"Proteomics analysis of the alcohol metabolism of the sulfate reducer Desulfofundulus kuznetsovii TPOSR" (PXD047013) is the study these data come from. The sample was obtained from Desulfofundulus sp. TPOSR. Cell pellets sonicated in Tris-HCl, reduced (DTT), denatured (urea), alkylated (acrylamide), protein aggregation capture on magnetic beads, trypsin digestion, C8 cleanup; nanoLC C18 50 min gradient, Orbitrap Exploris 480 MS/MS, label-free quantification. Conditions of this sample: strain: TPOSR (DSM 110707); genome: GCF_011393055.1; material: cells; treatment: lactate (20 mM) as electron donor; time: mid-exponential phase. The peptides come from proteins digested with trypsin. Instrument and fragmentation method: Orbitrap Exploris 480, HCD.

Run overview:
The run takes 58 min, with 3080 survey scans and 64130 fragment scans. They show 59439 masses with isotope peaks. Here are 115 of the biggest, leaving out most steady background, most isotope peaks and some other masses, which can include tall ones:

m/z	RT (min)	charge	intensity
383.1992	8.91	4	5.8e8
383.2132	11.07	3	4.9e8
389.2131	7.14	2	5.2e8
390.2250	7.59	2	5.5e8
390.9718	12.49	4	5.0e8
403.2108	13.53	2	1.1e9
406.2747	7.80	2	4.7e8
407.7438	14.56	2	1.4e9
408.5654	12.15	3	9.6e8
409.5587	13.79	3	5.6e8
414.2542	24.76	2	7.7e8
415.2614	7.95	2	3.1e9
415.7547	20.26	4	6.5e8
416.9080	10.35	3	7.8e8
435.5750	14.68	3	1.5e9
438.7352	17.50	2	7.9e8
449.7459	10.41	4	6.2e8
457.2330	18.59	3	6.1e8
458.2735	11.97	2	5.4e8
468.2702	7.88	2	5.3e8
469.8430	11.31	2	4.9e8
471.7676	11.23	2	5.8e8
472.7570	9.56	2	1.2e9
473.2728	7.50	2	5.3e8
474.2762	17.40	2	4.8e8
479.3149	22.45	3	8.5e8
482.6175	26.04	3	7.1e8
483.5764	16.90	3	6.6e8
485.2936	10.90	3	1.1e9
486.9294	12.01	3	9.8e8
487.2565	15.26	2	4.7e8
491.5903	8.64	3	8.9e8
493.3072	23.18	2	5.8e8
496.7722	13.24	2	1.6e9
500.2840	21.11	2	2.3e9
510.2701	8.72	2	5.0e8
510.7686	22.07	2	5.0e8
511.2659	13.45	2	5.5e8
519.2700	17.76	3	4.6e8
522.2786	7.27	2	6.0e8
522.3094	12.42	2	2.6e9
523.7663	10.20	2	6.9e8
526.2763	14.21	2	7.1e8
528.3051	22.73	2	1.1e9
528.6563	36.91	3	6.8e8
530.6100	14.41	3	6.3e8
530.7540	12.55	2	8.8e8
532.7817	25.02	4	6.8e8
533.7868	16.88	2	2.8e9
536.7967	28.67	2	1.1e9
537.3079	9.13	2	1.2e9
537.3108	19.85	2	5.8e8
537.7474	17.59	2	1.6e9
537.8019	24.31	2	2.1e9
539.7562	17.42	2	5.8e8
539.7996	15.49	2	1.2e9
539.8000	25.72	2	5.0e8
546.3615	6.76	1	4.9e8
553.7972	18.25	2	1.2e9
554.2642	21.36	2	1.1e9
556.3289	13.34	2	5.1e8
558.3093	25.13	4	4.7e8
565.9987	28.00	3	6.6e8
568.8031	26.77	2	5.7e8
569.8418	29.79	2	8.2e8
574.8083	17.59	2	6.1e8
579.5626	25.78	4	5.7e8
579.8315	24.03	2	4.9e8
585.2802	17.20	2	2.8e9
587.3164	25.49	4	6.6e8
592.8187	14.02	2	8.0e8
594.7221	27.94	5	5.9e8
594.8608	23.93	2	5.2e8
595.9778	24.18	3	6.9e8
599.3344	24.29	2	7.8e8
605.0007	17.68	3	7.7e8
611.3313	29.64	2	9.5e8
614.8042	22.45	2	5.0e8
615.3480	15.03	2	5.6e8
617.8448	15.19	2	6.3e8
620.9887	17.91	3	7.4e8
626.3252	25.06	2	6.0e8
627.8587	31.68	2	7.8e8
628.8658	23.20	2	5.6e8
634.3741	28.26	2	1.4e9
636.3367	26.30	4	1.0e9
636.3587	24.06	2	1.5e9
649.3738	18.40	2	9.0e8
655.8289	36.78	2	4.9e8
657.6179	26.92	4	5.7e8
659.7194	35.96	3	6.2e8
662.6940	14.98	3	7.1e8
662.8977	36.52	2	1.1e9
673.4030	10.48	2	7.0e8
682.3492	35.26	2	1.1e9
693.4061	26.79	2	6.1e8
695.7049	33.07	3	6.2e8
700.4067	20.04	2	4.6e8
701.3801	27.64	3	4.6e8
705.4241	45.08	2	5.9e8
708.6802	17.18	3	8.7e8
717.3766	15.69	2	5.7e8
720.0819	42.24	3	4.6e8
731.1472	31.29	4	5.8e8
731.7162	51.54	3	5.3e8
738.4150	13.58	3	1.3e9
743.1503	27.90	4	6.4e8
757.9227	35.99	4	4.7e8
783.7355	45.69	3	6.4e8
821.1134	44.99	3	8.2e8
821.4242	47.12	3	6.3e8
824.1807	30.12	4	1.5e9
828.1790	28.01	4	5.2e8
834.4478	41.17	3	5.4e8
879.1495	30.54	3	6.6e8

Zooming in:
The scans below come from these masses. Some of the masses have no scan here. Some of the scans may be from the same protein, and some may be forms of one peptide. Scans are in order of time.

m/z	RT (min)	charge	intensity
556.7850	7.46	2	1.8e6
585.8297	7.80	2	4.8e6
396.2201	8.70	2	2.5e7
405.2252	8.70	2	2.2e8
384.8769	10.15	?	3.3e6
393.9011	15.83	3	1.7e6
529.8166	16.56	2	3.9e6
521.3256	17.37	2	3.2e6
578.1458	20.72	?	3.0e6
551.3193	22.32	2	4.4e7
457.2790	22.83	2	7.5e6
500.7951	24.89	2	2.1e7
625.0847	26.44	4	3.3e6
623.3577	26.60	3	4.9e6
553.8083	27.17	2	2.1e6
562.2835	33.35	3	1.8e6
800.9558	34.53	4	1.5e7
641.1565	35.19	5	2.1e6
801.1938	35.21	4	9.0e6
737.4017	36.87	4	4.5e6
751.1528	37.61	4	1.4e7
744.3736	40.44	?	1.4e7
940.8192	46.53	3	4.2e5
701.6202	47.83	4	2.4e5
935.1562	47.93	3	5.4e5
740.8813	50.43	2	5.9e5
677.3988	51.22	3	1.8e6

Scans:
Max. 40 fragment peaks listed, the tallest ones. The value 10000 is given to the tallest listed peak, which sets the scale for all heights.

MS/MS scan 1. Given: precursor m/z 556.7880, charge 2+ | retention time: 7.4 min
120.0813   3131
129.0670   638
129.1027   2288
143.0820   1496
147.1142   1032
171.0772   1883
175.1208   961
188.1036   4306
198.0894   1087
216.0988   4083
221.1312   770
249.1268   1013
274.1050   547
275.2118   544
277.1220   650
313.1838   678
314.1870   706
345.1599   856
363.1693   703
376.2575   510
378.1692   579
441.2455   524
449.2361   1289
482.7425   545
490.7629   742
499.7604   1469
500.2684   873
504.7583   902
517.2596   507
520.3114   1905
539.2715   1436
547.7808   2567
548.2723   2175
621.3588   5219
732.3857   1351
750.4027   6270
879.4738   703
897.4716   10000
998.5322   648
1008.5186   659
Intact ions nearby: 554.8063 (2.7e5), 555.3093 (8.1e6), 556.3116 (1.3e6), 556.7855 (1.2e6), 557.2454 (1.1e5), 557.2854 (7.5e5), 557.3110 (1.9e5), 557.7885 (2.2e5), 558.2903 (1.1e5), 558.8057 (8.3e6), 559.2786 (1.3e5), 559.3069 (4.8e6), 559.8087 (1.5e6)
Fragment ions:
147.1142  y(1)+ +K
275.2118  y(2)+ +K
376.2575  y(3)+ +T
520.3114  y(5)+ +GS
621.3588  y(6)+ +T
750.4027  y(7)+ +E
897.4716  y(8)+ +F
449.2361  y(8)++
998.5322  y(9)+ +T
499.7604  y(9)++
216.0988  b(2)+ +NT
363.1693  b(3)+ +F
129.1027  y(1)-H2O+
732.3857  y(7)-H2O+
879.4738  y(8)-H2O+
490.7629  y(9)-H2O++
198.0894  b(2)-H2O+
345.1599  b(3)-H2O+
188.1036  a(2)+
547.7808  prec-H2O++
548.2723  prec-NH3++
221.1312  int TF-CO
249.1268  int TF
277.1220  int FE
378.1692  int TFE
120.0813  Imm-F
Call: NTFETGSTKK, probability 0.99
Protein: Large ribosomal subunit protein bL31 (rpmE, A0A6N7ISL4, Desulfofundulus thermobenzoicus)

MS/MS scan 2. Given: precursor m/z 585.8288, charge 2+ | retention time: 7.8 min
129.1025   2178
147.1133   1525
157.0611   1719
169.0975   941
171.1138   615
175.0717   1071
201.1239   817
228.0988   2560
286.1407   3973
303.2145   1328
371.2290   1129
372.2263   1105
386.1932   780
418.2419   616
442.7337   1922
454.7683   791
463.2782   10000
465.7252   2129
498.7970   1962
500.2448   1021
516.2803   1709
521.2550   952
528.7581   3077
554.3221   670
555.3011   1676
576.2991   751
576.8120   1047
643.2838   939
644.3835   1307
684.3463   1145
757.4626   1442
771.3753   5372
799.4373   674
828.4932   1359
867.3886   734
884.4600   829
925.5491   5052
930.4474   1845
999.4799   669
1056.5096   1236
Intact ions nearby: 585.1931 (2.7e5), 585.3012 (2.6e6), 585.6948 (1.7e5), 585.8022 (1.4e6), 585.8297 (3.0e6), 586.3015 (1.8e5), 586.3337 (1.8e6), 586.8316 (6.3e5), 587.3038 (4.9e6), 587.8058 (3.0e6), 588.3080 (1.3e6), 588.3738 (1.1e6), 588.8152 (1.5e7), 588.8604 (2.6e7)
Fragment ions:
147.1133  y(1)+ +K
372.2263  y(3)+ +PQ
516.2803  y(5)+ +GS
757.4626  y(7)+ +LK
828.4932  y(8)+ +A
925.5491  y(9)+ +P
463.2782  y(9)++
498.7970  y(10)++ +A
175.0717  b(2)+ +SS
799.4373  b(9)+
129.1025  y(1)-H2O+
454.7683  y(9)-NH3++
157.0611  b(2)-H2O+
228.0988  b(3)-H2O+
169.0975  int AP
Call: SSAPALKGSPQK, probability 0.99
Protein: Small ribosomal subunit protein uS12 (rpsL, A0A1M6LZD3, Desulfofundulus thermosubterraneus)
Probably co-isolated: LGDISEHDRK (2+, m/z 585.30): b(2)+ 171.1138, b(3)+ 286.1407, y(2)+ 303.2145, y(3)+ 418.2419, y(4)+ 555.3011, y(5)+ 684.3463, y(6)+ 771.3753, b(8)+ 867.3886, y(7)+ 884.4600, y(9)+ 1056.5096

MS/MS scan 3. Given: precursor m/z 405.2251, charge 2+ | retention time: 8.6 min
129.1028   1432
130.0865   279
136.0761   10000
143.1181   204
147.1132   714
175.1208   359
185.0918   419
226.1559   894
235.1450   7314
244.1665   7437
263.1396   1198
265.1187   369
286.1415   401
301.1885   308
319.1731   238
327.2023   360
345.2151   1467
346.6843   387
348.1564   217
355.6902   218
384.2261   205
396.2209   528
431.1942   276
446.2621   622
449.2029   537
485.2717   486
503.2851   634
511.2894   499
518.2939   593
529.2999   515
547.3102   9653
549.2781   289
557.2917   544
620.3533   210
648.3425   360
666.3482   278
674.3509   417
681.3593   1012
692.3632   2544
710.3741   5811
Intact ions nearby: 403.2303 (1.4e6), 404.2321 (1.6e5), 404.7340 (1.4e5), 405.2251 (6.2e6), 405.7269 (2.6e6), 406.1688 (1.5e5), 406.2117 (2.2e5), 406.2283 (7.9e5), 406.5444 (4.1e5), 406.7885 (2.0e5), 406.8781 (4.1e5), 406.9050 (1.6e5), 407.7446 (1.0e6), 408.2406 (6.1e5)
Fragment ions:
147.1132  y(1)+ +K
244.1665  y(2)+ +P
345.2151  y(3)+ +T
446.2621  y(4)+ +T
547.3102  y(5)+ +T
710.3741  y(6)+ +Y
355.6902  y(6)++
263.1396  b(2)+ +VY
129.1028  y(1)-H2O+
130.0865  y(1)-NH3+
226.1559  y(2)-H2O+
327.2023  y(3)-H2O+
529.2999  y(5)-H2O+
692.3632  y(6)-H2O+
346.6843  y(6)-H2O++
235.1450  a(2)+
396.2209  prec-H2O++
265.1187  int YT
136.0761  Imm-Y
Call: VYTTTPK, probability 0.99
Protein: Small ribosomal subunit protein uS12 (rpsL, A0A1M6LZD3, Desulfofundulus thermosubterraneus)

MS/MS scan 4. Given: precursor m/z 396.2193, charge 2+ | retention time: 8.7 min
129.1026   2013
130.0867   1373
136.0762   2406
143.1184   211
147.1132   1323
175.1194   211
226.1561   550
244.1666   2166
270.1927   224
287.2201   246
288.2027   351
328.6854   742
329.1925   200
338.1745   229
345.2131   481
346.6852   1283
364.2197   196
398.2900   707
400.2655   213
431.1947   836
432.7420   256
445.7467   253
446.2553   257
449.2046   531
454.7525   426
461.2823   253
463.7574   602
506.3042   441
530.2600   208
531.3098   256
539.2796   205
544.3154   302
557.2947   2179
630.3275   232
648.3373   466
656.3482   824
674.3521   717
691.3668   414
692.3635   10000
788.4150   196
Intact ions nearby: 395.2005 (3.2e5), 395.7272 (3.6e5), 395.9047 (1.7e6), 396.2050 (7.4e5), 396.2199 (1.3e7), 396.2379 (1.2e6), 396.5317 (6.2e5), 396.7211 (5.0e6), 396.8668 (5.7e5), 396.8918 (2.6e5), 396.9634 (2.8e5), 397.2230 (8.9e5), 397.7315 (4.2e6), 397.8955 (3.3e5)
Relative to scan 3, the neutral mass is about 18.01 Da lighter. Shared peaks include that scan's y(1)+, y(2)+ and y(3)+. Moved by the same mass, divided by the ion's charge: scan 3's y(6)+ to 692.3635, y(6)++ to 346.6852.
Fragment ions:
147.1132  y(1)+ +K
244.1666  y(2)+ +P
345.2131  y(3)+ +T
692.3635  y(6)+ +YT[-18.0106]T
346.6852  y(6)++
129.1026  y(1)-H2O+
130.0867  y(1)-NH3+
226.1561  y(2)-H2O+
674.3521  y(6)-H2O+
338.1745  y(6)-NH3++
530.2600  b(5)-H2O+
449.2046  int YT[-18.0106]TT
136.0762  Imm-Y
Call: VYT[-18.0106]TTPK, probability 0.75; or VYTT[-18.0106]TPK, probability 0.15
These differ only in where the modification sits.
Protein: Small ribosomal subunit protein uS12 (rpsL, A0A1M6LZD3, Desulfofundulus thermosubterraneus)

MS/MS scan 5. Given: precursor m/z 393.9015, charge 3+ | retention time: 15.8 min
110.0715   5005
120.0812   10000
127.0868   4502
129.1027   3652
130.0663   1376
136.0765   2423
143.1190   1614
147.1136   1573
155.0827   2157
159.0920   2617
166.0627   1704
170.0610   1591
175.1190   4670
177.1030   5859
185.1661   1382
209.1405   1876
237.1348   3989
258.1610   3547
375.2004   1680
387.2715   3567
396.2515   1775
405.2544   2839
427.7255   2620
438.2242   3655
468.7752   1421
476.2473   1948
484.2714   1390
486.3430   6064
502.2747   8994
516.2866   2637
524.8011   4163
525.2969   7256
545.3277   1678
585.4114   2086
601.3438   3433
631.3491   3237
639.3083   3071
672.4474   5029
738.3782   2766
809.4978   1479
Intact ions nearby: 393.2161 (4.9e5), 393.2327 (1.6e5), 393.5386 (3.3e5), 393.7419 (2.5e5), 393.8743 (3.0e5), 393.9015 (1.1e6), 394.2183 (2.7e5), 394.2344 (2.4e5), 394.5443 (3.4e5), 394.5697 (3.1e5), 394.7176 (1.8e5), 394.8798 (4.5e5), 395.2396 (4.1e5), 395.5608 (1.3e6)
Fragment ions:
175.1190  y(1)+ +R
387.2715  y(3)+ +LV
486.3430  y(4)+ +V
585.4114  y(5)+ +V
672.4474  y(6)+ +S
809.4978  y(7)+ +H
405.2544  y(7)++
396.2515  y(7)-H2O++
524.8011  y(9)-H2O++
525.2969  y(9)-NH3++
110.0715  Imm-H
Call: LQEHSVVLVR, probability 0.99
Protein: Small ribosomal subunit protein uS12 (rpsL, A0A1M6LZD3, Desulfofundulus thermosubterraneus)

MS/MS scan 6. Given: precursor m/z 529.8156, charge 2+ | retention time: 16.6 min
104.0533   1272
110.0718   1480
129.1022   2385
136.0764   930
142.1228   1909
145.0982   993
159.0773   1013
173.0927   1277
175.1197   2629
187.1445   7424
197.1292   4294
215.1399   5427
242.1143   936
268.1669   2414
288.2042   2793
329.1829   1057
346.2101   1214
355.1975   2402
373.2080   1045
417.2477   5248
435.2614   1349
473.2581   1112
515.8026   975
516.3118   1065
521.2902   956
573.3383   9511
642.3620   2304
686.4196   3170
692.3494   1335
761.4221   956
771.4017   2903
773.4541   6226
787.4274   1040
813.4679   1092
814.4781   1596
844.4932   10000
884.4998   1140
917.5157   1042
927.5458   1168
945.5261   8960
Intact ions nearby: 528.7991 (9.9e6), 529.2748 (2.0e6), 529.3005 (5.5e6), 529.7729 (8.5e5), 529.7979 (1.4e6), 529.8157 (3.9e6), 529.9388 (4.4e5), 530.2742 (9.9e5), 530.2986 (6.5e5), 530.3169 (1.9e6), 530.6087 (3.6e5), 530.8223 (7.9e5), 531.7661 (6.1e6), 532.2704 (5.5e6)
Fragment ions:
346.2101  y(3)+ +QAK
417.2477  y(4)+ +A
516.3118  y(5)+ +V
573.3383  y(6)+ +G
686.4196  y(7)+ +L
773.4541  y(8)+ +S
844.4932  y(9)+ +A
215.1399  b(2)+ +IT
373.2080  b(4)+ +AS
129.1022  y(1)-H2O+
329.1829  y(3)-NH3+
197.1292  b(2)-H2O+
268.1669  b(3)-H2O+
355.1975  b(4)-H2O+
187.1445  a(2)+
145.0982  int TA-CO
159.0773  int AS
173.0927  int TA
Call: ITASLGVAQAK, probability 0.99
Protein: Diguanylate cyclase (GGDEF) domain-containing protein (SAMN02745219_01302, A0A1M6EW85, Desulfofundulus thermosubterraneus)

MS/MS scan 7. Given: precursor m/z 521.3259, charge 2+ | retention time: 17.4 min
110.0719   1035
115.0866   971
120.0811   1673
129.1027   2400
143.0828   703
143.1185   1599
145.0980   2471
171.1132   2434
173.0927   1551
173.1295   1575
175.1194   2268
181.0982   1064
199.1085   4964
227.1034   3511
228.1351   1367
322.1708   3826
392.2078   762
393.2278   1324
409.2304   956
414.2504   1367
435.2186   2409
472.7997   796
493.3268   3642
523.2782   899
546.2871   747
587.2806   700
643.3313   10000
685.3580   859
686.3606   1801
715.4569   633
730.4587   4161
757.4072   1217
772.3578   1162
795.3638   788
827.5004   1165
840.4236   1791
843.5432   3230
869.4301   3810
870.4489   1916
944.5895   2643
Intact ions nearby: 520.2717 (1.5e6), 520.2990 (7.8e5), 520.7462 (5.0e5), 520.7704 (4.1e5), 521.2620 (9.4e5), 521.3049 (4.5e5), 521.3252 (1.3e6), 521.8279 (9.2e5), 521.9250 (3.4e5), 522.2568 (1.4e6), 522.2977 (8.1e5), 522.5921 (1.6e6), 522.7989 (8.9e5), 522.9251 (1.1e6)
Fragment ions:
730.4587  y(6)+
843.5432  y(7)+ +I
944.5895  y(8)+ +T
472.7997  y(8)++
199.1085  b(2)+ +PT
129.1027  y(1)-H2O+
181.0982  b(2)-H2O+
171.1132  a(2)+
Call: PTISQLVRK, probability 0.90
Protein: Small ribosomal subunit protein uS12 (rpsL, A0A1M6LZD3, Desulfofundulus thermosubterraneus)

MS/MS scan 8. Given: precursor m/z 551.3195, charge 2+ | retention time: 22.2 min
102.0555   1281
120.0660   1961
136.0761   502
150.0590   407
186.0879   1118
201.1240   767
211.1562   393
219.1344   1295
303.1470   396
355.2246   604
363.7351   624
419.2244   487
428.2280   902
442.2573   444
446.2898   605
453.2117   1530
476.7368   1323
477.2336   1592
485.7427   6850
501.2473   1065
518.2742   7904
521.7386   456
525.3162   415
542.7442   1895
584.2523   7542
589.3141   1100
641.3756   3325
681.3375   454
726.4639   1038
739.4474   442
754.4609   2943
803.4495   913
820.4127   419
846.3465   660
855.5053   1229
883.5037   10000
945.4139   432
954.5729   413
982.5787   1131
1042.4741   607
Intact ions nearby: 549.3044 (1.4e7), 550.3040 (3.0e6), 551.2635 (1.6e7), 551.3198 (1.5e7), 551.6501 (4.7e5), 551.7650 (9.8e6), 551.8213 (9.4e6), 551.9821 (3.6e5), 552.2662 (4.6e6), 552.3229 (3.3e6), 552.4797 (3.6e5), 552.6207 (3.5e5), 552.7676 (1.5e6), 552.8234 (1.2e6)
Fragment ions:
120.0660  y(1)+ +T
219.1344  y(2)+ +V
641.3756  b(6)+
754.4609  b(7)+ +I
883.5037  b(8)+ +E
442.2573  b(8)++
982.5787  b(9)+ +V
102.0555  y(1)-H2O+
201.1240  y(2)-H2O+
726.4639  a(7)+
855.5053  a(8)+
954.5729  a(9)+
Call: VRLTNGIEVT, probability 0.99
Protein: Small ribosomal subunit protein uS12 (rpsL, A0A1M6LZD3, Desulfofundulus thermosubterraneus)

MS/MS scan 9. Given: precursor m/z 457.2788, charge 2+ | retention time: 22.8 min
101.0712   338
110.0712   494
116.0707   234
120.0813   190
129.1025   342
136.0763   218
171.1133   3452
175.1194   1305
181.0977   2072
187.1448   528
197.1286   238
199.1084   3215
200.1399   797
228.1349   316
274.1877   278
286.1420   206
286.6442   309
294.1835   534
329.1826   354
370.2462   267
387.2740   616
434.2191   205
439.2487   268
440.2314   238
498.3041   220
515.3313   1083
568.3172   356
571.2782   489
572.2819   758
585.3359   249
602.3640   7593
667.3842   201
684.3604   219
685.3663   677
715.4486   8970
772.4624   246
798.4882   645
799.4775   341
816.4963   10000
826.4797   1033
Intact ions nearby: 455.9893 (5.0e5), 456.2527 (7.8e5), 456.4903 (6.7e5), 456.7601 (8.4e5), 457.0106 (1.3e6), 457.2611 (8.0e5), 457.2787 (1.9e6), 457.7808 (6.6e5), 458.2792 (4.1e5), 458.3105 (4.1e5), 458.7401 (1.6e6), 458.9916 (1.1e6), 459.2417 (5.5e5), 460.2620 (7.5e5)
Against scan 7, the neutral mass is about 128.09 Da lighter. The peaks in common include that scan's b(2)+. Moved by the same mass: scan 7's y(6)+ to 602.3640 (y(5)+ here), y(7)+ to 715.4486 (y(6)+ here), y(8)+ to 816.4963 (y(7)+ here).
Fragment ions:
175.1194  y(1)+ +R
274.1877  y(2)+ +V
387.2740  y(3)+ +L
515.3313  y(4)+ +Q
602.3640  y(5)+ +S
715.4486  y(6)+ +I
816.4963  y(7)+ +T
199.1084  b(2)+ +PT
370.2462  y(3)-NH3+
498.3041  y(4)-NH3+
585.3359  y(5)-NH3+
798.4882  y(7)-H2O+
799.4775  y(7)-NH3+
181.0977  b(2)-H2O+
294.1835  b(3)-H2O+
171.1133  a(2)+
329.1826  int ISQ
101.0712  Imm-Q
Call: PTISQLVR, probability 0.99
Protein: Small ribosomal subunit protein uS12 (rpsL, A0A1M6LZD3, Desulfofundulus thermosubterraneus)

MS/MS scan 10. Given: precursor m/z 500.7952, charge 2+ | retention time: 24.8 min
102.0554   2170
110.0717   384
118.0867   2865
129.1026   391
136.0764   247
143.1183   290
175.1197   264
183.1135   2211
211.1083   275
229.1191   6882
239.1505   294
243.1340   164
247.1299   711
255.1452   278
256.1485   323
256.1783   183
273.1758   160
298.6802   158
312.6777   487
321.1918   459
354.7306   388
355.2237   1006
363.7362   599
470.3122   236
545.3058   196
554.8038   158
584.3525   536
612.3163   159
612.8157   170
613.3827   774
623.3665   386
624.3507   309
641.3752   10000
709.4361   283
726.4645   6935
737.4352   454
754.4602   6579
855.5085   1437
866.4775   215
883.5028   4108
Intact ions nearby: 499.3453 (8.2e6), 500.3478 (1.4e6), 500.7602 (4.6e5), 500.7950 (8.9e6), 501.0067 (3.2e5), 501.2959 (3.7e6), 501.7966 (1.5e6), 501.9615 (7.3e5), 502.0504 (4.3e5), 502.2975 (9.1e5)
Relative to scan 8, the neutral mass is about 101.05 Da lighter. Shared peaks include that scan's b(6)+, b(7)+ and b(8)+. Moved by the same mass: scan 8's y(2)+ to 118.0867 (y(1)+ here).
Fragment ions:
118.0867  y(1)+ +V
247.1299  y(2)+ +E
256.1783  b(2)+ +VR
470.3122  b(4)+ +LT
584.3525  b(5)+ +N
641.3752  b(6)+ +G
321.1918  b(6)++
754.4602  b(7)+ +I
883.5028  b(8)+ +E
229.1191  y(2)-H2O+
239.1505  b(2)-NH3+
623.3665  b(6)-H2O+
624.3507  b(6)-NH3+
312.6777  b(6)-NH3++
737.4352  b(7)-NH3+
866.4775  b(8)-NH3+
613.3827  a(6)+
726.4645  a(7)+
855.5085  a(8)+
243.1340  int IE
102.0554  Imm-E
Call: VRLTNGIEV, probability 0.99
Protein: Small ribosomal subunit protein uS12 (rpsL, A0A1M6LZD3, Desulfofundulus thermosubterraneus)

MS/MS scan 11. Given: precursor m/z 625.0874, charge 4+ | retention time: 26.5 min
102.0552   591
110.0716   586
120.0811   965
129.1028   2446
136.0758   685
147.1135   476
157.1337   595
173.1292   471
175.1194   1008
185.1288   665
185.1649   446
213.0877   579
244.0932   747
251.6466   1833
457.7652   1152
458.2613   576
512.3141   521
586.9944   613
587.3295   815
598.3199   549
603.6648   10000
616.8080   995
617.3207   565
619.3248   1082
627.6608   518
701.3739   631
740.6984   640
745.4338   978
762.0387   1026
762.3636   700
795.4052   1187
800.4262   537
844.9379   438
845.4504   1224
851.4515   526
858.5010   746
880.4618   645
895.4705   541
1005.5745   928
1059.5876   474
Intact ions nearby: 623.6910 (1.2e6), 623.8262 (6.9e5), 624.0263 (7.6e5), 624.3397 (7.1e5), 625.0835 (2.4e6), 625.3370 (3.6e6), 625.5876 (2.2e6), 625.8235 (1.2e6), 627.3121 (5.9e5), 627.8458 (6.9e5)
Fragment ions: -
Call: unassigned

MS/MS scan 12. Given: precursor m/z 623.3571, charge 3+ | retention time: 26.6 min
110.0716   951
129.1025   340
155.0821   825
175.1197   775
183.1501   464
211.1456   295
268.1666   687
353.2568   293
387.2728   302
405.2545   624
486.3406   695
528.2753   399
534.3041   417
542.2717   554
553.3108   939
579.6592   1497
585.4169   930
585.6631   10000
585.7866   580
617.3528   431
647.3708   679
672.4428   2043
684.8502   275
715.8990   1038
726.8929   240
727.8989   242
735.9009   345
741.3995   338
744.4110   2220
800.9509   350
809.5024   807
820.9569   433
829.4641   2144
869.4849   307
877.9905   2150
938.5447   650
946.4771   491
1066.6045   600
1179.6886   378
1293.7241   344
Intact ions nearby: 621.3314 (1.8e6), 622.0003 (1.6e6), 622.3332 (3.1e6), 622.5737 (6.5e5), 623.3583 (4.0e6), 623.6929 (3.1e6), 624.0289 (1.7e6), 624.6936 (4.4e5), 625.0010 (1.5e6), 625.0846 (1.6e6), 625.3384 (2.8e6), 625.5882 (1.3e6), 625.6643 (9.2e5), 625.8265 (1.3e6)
Relative to scan 5, the neutral mass is about 688.37 Da heavier. Recurring here: scan 5's y(1)+, y(3)+, y(4)+, y(6)+, y(7)+ and y(7)++.
Fragment ions:
175.1197  y(1)+ +R
387.2728  y(3)+ +LV
486.3406  y(4)+ +V
672.4428  y(6)+ +SV
809.5024  y(7)+ +H
405.2545  y(7)++
938.5447  y(8)+ +E
1066.6045  y(9)+ +Q
1179.6886  y(10)+ +L
1293.7241  y(11)+ +N
647.3708  y(11)++
715.8990  y(12)++ +H
744.4110  y(13)++ +G
800.9509  y(14)++ +I
534.3041  y(14)+++
829.4641  y(15)++ +G
553.3108  y(15)+++
877.9905  y(16)++ +P
585.6631  y(16)+++
211.1456  b(2)+ +IP
268.1666  b(3)+ +G
741.3995  b(14)++
735.9009  y(13)-NH3++
820.9569  y(15)-NH3++
869.4849  y(16)-NH3++
183.1501  a(2)+
617.3528  prec-H2O+++
155.0821  int PG
110.0716  Imm-H
Call: IPGIGHNLQEHSVVLVR, probability 0.99
Protein: Small ribosomal subunit protein uS12 (rpsL, A0A1M6LZD3, Desulfofundulus thermosubterraneus)

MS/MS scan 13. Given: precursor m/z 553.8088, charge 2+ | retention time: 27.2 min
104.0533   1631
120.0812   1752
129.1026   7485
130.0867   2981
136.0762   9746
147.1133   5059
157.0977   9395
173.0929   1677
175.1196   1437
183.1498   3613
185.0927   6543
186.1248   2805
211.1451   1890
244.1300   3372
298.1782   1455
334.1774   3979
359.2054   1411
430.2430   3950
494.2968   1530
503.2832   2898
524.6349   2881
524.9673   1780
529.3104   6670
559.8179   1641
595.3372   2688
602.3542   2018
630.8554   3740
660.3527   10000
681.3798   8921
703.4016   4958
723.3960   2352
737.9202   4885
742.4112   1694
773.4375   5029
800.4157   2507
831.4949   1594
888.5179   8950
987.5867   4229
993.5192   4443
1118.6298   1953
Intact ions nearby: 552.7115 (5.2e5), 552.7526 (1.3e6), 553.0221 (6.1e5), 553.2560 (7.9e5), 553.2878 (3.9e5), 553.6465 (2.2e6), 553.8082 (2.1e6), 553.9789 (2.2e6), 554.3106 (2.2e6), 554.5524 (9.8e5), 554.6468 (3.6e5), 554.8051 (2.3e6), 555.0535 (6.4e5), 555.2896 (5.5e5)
Fragment ions:
175.1196  y(1)+ +R
359.2054  y(3)+ +PS
430.2430  y(4)+ +A
529.3104  y(5)+ +V
660.3527  y(6)+ +M
773.4375  y(7)+ +L
993.5192  y(9)+ +GY
334.1774  b(3)+ +IGY
104.0533  Imm-M
136.0762  Imm-Y
Call: IGYLMVAPSR, probability 0.99
Protein: Diguanylate cyclase (GGDEF) domain-containing protein (SAMN02745219_01302, A0A1M6EW85, Desulfofundulus thermosubterraneus)
Probably co-isolated: SPLTAAMVGKTVGEAVK (3+, m/z 553.65): y(1)+ 147.1133, b(2)+ 185.0927, b(3)+ 298.1782, y(5)+ 503.2832, y(6)+ 602.3542, y(7)+ 703.4016, y(8)+ 831.4949, y(9)+ 888.5179, y(10)+ 987.5867, y(11)+ 1118.6298

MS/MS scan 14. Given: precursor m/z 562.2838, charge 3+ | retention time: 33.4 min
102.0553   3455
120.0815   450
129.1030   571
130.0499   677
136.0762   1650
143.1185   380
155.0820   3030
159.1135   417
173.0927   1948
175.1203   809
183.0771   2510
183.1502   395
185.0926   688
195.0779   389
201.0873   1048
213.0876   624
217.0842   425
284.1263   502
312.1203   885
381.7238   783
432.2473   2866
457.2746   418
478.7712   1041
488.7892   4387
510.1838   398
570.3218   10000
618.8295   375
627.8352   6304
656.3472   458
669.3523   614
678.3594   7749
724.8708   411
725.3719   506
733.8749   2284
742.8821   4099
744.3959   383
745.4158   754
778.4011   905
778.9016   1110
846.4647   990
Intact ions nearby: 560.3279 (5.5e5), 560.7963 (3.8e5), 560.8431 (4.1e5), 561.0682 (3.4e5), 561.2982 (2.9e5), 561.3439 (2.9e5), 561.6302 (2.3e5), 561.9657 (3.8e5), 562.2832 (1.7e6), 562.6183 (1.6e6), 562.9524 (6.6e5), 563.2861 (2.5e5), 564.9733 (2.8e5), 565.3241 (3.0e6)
Fragment ions:
175.1203  y(1)+ +R
432.2473  y(7)++
488.7892  y(8)++ +L
570.3218  y(9)++ +Y
627.8352  y(10)++ +D
678.3594  y(11)++ +T
742.8821  y(12)++ +E
778.4011  y(13)++ +A
201.0873  b(2)+ +EA
846.4647  y(7)-NH3+
618.8295  y(10)-H2O++
669.3523  y(11)-H2O++
733.8749  y(12)-H2O++
183.0771  b(2)-H2O+
312.1203  b(3)-H2O+
102.0553  a(1)+
173.0927  a(2)+
217.0842  int TD
120.0815  Imm-F
136.0762  Imm-Y
778.9016  y(13)++ isotope
Call: EAETDYLT[+27.9949]GFLNKR, probability 0.25
Protein: Diguanylate cyclase (GGDEF) domain-containing protein (SAMN02745219_01302, A0A1M6EW85, Desulfofundulus thermosubterraneus), if the peptide is right

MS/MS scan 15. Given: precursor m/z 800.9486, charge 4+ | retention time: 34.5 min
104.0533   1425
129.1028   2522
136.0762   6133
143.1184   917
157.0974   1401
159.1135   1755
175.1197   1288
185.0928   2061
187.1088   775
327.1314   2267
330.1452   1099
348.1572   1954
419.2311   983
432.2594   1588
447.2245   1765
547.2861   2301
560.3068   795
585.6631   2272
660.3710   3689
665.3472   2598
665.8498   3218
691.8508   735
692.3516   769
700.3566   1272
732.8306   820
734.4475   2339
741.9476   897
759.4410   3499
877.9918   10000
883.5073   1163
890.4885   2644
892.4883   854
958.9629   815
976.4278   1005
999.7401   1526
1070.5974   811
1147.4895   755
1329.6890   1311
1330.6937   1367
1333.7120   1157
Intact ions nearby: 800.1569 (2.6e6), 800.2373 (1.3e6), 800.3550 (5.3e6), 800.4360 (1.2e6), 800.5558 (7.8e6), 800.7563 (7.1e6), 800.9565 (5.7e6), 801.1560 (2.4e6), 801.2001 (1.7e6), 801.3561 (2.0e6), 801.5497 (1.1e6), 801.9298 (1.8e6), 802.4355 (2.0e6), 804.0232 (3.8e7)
Compared with scan 12, this peptide measures about 1332.72 Da heavier. The peaks in common include that scan's y(1)+, y(16)++ and y(16)+++.
Fragment ions:
175.1197  y(1)+ +R
877.9918  y(16)++
585.6631  y(16)+++
883.5073  b(8)+
1333.7120  b(12)+
136.0762  Imm-Y
Call: VRLTNGIEVTSYIPGIGHNLQEHSVVLVR, probability 0.60
Protein: Small ribosomal subunit protein uS12 (rpsL, A0A1M6LZD3, Desulfofundulus thermosubterraneus), if the peptide is right

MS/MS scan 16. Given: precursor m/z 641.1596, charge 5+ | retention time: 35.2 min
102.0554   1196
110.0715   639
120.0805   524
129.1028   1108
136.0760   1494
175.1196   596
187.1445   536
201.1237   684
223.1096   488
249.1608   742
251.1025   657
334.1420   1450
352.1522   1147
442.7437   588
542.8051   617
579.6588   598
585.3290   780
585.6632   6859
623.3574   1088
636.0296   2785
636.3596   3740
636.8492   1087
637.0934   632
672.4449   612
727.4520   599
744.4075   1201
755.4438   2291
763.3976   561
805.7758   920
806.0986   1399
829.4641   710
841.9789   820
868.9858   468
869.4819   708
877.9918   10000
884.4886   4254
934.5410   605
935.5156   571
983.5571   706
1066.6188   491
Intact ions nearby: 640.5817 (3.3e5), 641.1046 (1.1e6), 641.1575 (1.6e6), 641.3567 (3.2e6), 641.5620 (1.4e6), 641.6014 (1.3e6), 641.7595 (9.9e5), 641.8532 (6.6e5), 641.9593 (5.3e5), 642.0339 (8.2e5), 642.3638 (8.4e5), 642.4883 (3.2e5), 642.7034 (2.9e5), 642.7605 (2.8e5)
Relative to scan 12, this peptide measures about 1333.71 Da heavier. The peaks in common include scan 12's y(1)+, y(6)+, y(13)++, y(15)++, y(16)++ and y(16)+++.
Fragment ions:
175.1196  y(1)+ +R
672.4449  y(6)+
744.4075  y(13)++
829.4641  y(15)++ +GI
877.9918  y(16)++ +P
585.6632  y(16)+++
934.5410  y(17)++ +I
623.3574  y(17)+++
755.4438  b(7)+
884.4886  b(8)+ +E
442.7437  b(8)++
983.5571  b(9)+ +V
542.8051  b(10)++ +T
868.9858  y(16)-H2O++
869.4819  y(16)-NH3++
120.0805  b(2)-NH3++
727.4520  a(7)+
201.1237  int VT
223.1096  int SY-CO
251.1025  int SY
334.1420  int TSY-H2O
352.1522  int TSY
102.0554  Imm-E
110.0715  Imm-H
136.0760  Imm-Y
Call: VRLTN[+0.9840]GIEVTSYIPGIGHNLQEHSVVLVR, probability 0.85
Protein: Small ribosomal subunit protein uS12 (rpsL, A0A1M6LZD3, Desulfofundulus thermosubterraneus)

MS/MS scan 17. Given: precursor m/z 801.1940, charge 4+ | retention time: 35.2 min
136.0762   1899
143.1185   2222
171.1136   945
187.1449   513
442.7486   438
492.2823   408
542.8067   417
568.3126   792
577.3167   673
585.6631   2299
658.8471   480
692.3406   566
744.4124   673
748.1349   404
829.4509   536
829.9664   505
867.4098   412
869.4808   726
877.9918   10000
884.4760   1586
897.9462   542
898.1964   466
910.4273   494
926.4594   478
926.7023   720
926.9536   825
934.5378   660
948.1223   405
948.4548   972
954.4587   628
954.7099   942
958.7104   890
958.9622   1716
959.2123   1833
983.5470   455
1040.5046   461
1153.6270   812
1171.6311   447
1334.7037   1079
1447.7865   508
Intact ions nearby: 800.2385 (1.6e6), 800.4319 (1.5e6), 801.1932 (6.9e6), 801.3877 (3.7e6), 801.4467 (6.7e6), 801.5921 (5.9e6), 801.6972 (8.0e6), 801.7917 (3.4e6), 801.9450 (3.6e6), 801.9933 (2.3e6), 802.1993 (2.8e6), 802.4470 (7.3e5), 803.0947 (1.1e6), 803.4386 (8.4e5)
The same neutral mass as scan 16, in a different charge state and at about the same time. Shared peaks include scan 16's b(8)++, b(10)++, y(13)++, y(16)++, y(16)+++ and y(17)++.
Fragment ions:
744.4124  y(13)++
877.9918  y(16)++ +PGI
585.6631  y(16)+++
934.5378  y(17)++ +I
442.7486  b(8)++
492.2823  b(9)++ +V
542.8067  b(10)++ +T
1171.6311  b(11)+ +S
1334.7037  b(12)+ +Y
1447.7865  b(13)+ +I
869.4808  y(16)-NH3++
568.3126  b(5)-NH3+
1153.6270  b(11)-H2O+
577.3167  b(11)-H2O++
658.8471  b(12)-H2O++
143.1185  int GI-CO
171.1136  int GI
136.0762  Imm-Y
Call: VRLTN[+0.9840]GIEVTSYIPGIGHNLQEHSVVLVR, probability 0.80
Protein: Small ribosomal subunit protein uS12 (rpsL, A0A1M6LZD3, Desulfofundulus thermosubterraneus), if the peptide is right

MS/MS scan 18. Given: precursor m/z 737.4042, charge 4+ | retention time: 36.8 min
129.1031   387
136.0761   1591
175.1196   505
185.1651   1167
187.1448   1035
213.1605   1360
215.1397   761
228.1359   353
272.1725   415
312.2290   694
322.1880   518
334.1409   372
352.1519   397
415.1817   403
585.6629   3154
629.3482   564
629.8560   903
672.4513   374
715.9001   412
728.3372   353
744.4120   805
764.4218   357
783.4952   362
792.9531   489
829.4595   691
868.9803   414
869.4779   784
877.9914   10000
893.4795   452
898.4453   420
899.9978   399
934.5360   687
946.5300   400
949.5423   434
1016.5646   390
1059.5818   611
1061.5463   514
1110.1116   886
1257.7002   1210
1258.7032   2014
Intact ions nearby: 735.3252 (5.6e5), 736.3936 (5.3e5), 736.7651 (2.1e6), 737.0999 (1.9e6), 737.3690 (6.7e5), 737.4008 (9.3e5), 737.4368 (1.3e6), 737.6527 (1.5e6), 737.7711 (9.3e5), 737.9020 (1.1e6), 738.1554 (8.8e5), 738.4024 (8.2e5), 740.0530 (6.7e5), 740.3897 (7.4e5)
Fragment ions:
175.1196  y(1)+ +R
715.9001  y(12)++
744.4120  y(13)++ +G
829.4595  y(15)++ +GI
877.9914  y(16)++ +P
585.6629  y(16)+++
934.5360  y(17)++ +I
1059.5818  y(19)++ +SY
1110.1116  y(20)++ +T
215.1397  b(2)+ +LT
868.9803  y(16)-H2O++
869.4779  y(16)-NH3++
187.1448  a(2)+
185.1651  int VL-CO
213.1605  int VL
228.1359  int NL
312.2290  int VVL
334.1409  int TSY-H2O
352.1519  int TSY
136.0761  Imm-Y
Call: LTNGIEVTSYIPGIGHNLQEHSVVLVR as its M+1 isotope, probability 0.50; or LTN[+0.9840]GIEVTSYIPGIGHNLQEHSVVLVR, probability 0.35
Either deamidation, or the instrument picked a heavier isotope.
Protein: Small ribosomal subunit protein uS12 (rpsL, A0A1M6LZD3, Desulfofundulus thermosubterraneus)

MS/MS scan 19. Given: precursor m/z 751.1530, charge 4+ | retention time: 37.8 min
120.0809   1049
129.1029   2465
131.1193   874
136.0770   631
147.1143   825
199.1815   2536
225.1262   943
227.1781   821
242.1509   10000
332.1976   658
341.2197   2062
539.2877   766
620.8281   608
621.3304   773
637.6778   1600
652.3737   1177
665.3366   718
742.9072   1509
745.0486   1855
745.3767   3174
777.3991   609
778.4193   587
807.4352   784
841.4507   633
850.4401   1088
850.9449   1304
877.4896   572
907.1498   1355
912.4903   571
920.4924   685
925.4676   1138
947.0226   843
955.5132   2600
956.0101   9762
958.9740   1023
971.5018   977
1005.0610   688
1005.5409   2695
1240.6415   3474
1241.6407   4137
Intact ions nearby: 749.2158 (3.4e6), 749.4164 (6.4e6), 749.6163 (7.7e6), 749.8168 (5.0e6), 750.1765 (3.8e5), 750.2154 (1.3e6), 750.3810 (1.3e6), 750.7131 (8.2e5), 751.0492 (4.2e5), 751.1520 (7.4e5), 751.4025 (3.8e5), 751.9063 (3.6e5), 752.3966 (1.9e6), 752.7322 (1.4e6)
Fragment ions: -
Call: no confident match

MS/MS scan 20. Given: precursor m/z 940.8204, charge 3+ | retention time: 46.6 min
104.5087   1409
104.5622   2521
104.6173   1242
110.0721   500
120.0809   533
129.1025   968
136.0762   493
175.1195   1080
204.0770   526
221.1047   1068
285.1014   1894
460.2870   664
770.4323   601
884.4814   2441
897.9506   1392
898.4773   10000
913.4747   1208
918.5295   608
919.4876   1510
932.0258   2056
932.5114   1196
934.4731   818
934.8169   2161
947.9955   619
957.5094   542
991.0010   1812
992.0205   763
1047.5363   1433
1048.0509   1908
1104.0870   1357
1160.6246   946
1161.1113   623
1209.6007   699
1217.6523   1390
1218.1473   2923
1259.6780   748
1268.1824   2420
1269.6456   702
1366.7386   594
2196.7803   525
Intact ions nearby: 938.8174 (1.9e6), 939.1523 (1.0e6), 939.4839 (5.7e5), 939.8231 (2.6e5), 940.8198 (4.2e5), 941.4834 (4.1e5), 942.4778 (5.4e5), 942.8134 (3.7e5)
Fragment ions:
175.1195  y(1)+ +R
460.2870  y(4)+ +TLA
897.9506  y(14)++
991.0010  y(16)++ +SV
1047.5363  y(17)++ +L
1104.0870  y(18)++ +L
1160.6246  y(19)++ +L
1217.6523  y(20)++ +N
1268.1824  y(21)++ +T
285.1014  b(2)+ +M[+15.9949]H
221.1047  b(2)-CH4SO+
919.4876  b(15)-NH3++
934.4731  prec-H2O+++
934.8169  prec-NH3+++
110.0721  Imm-H
120.0809  Imm-F
136.0762  Imm-Y
1218.1473  y(20)++ isotope
Call: M[+15.9949]HTNLLLSVPVRYWQDFQDTLAR as its M+1 isotope, probability 0.80; or MH[+15.9949]TNLLLSVPVRYWQDFQDTLAR as its M+1 isotope, probability 0.05
These differ only in where the modification sits.
Protein: Diguanylate cyclase (GGDEF) domain-containing protein (SAMN02745219_01302, A0A1M6EW85, Desulfofundulus thermosubterraneus)

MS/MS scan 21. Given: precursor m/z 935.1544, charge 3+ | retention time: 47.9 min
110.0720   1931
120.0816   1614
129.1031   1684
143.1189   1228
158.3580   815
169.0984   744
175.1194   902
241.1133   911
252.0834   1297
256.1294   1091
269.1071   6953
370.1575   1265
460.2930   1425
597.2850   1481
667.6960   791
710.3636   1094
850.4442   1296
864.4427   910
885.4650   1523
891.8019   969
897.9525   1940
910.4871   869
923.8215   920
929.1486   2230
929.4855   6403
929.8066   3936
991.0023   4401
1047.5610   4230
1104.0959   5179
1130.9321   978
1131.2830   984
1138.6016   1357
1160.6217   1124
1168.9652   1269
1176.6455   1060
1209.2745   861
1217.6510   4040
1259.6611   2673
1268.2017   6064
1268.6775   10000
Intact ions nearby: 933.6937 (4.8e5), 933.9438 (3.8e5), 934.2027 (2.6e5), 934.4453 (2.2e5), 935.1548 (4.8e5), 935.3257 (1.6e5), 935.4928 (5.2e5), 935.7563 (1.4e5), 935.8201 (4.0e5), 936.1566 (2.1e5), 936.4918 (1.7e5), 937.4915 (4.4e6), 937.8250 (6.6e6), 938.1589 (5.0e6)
Fragment ions:
175.1194  y(1)+ +R
460.2930  y(4)+ +TLA
850.4442  y(7)+ +FQD
897.9525  y(14)++
991.0023  y(16)++ +SV
1047.5610  y(17)++ +L
1104.0959  y(18)++ +L
1160.6217  y(19)++ +L
1217.6510  y(20)++ +N
269.1071  b(2)+ +MH
370.1575  b(3)+ +T
597.2850  b(5)+ +NL
710.3636  b(6)+ +L
910.4871  b(8)+ +LS
1259.6611  y(21)-NH3++
241.1133  a(2)+
929.1486  prec-H2O+++
929.4855  prec-NH3+++
110.0720  Imm-H
120.0816  Imm-F
Call: MHTNLLLSVPVRYWQDFQDTLAR, probability 0.99
Protein: Diguanylate cyclase (GGDEF) domain-containing protein (SAMN02745219_01302, A0A1M6EW85, Desulfofundulus thermosubterraneus)

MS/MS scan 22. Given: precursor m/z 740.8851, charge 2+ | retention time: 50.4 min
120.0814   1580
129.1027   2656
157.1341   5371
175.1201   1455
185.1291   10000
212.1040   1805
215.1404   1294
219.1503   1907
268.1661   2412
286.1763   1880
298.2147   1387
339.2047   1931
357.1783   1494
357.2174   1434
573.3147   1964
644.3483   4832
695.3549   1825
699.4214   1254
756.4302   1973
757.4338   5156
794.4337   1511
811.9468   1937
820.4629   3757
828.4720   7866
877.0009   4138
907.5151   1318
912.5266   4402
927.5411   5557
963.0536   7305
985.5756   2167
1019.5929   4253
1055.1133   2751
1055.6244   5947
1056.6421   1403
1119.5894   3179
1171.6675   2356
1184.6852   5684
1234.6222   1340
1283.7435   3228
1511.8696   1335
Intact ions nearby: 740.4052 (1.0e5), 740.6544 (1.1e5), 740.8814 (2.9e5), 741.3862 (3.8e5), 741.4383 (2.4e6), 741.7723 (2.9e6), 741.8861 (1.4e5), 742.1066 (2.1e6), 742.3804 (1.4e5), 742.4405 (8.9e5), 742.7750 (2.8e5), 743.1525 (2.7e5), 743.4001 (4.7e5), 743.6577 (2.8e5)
Fragment ions:
175.1201  y(1)+ +R
695.3549  y(5)+
794.4337  y(6)+ +V
907.5151  y(7)+ +L
1119.5894  y(9)+ +PD
1234.6222  y(10)+ +D
219.1503  a(2)+
120.0814  Imm-F
Call: VFDPDLVEIFMR, probability 0.90
Protein: HD domain-containing protein (SAMN02745219_00186, A0A1M6ALR8, Desulfofundulus thermosubterraneus)

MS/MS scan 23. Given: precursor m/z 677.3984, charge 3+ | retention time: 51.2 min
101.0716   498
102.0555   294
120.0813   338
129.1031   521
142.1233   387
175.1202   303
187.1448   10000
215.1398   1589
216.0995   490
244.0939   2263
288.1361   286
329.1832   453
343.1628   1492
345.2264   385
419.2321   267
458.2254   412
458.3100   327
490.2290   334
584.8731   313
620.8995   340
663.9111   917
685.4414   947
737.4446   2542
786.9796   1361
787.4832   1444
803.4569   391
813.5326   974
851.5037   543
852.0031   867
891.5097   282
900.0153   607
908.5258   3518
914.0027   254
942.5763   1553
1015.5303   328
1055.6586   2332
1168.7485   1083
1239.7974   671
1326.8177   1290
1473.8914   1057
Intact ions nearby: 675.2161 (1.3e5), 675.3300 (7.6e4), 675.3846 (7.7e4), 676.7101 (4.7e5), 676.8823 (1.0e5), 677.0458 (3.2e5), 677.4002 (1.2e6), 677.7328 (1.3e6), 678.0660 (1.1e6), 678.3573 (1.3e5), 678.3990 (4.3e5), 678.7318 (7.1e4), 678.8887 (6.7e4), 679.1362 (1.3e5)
Fragment ions:
175.1202  y(1)+ +R
345.2264  y(3)+ +GL
458.3100  y(4)+ +L
685.4414  y(6)+ +NL
813.5326  y(7)+ +K
942.5763  y(8)+ +E
1055.6586  y(9)+ +L
1168.7485  y(10)+ +I
584.8731  y(10)++
1239.7974  y(11)+ +A
1326.8177  y(12)+ +S
663.9111  y(12)++
1473.8914  y(13)+ +F
737.4446  y(13)++
786.9796  y(14)++ +V
851.5037  y(15)++ +E
908.5258  y(16)++ +N
215.1398  b(2)+ +TI
329.1832  b(3)+ +N
458.2254  b(4)+ +E
900.0153  y(16)-NH3++
187.1448  a(2)+
216.0995  int NE-CO
244.0939  int NE
343.1628  int NEV
419.2321  int FSAI
490.2290  int NEVF
102.0555  Imm-E
120.0813  Imm-F
787.4832  y(14)++ isotope
852.0031  y(15)++ isotope
Call: TINEVFSAILEKNLLGLR, probability 0.99
Protein: Diguanylate cyclase (GGDEF) domain-containing protein (SAMN02745219_01302, A0A1M6EW85, Desulfofundulus thermosubterraneus)

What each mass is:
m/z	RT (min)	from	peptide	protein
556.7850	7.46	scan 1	NTFETGSTKK	rpmE
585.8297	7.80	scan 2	SSAPALKGSPQK	rpsL
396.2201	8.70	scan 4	VYT[-18.0106]TTPK (site uncertain)	rpsL
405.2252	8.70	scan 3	VYTTTPK	rpsL
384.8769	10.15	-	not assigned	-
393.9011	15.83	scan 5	LQEHSVVLVR	rpsL
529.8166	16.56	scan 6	ITASLGVAQAK	Diguanylate cyclase (GGDEF) domain-containing protein (A0A1M6EW85)
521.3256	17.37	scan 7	PTISQLVRK	rpsL
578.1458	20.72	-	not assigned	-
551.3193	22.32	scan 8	VRLTNGIEVT	rpsL
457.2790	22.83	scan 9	PTISQLVR	rpsL
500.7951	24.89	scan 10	VRLTNGIEV	rpsL
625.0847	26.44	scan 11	not assigned	-
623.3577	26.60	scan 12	IPGIGHNLQEHSVVLVR	rpsL
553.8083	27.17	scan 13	IGYLMVAPSR	Diguanylate cyclase (GGDEF) domain-containing protein (A0A1M6EW85)
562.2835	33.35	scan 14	EAETDYLT[+27.9949]GFLNKR (only a guess)	Diguanylate cyclase (GGDEF) domain-containing protein (A0A1M6EW85), if the peptide is right
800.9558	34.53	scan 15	VRLTNGIEVTSYIPGIGHNLQEHSVVLVR (uncertain)	rpsL, if the peptide is right
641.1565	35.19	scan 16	VRLTN[+0.9840]GIEVTSYIPGIGHNLQEHSVVLVR	rpsL
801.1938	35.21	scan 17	VRLTN[+0.9840]GIEVTSYIPGIGHNLQEHSVVLVR (uncertain)	rpsL, if the peptide is right
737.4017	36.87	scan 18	LTNGIEVTSYIPGIGHNLQEHSVVLVR as its M+1 isotope (uncertain)	rpsL
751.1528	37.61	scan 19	not assigned	-
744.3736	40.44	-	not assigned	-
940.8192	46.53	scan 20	M[+15.9949]HTNLLLSVPVRYWQDFQDTLAR as its M+1 isotope (site uncertain)	Diguanylate cyclase (GGDEF) domain-containing protein (A0A1M6EW85)
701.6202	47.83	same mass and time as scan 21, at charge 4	MHTNLLLSVPVRYWQDFQDTLAR	Diguanylate cyclase (GGDEF) domain-containing protein (A0A1M6EW85)
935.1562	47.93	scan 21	MHTNLLLSVPVRYWQDFQDTLAR	Diguanylate cyclase (GGDEF) domain-containing protein (A0A1M6EW85)
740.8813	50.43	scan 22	VFDPDLVEIFMR	HD domain-containing protein (A0A1M6ALR8)
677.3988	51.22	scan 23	TINEVFSAILEKNLLGLR	Diguanylate cyclase (GGDEF) domain-containing protein (A0A1M6EW85)

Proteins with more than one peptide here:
- Scans 2, 3, 4, 5, 7, 8, 9, 10, 12, 16 and 18: 10 peptides of Small ribosomal subunit protein uS12 (rpsL, A0A1M6LZD3, Desulfofundulus thermosubterraneus). These scans cover residues 2-10, 19-30, 37-43 and 55-83 of its 124 residues. Scans 15 and 17 may belong here too.
- Scans 6, 13, 20, 21 and 23: 4 peptides of Diguanylate cyclase (GGDEF) domain-containing protein (SAMN02745219_01302, A0A1M6EW85, Desulfofundulus thermosubterraneus). These scans cover residues 1-23, 100-109, 132-149 and 429-439 of its 471 residues. Scan 14 may belong here too.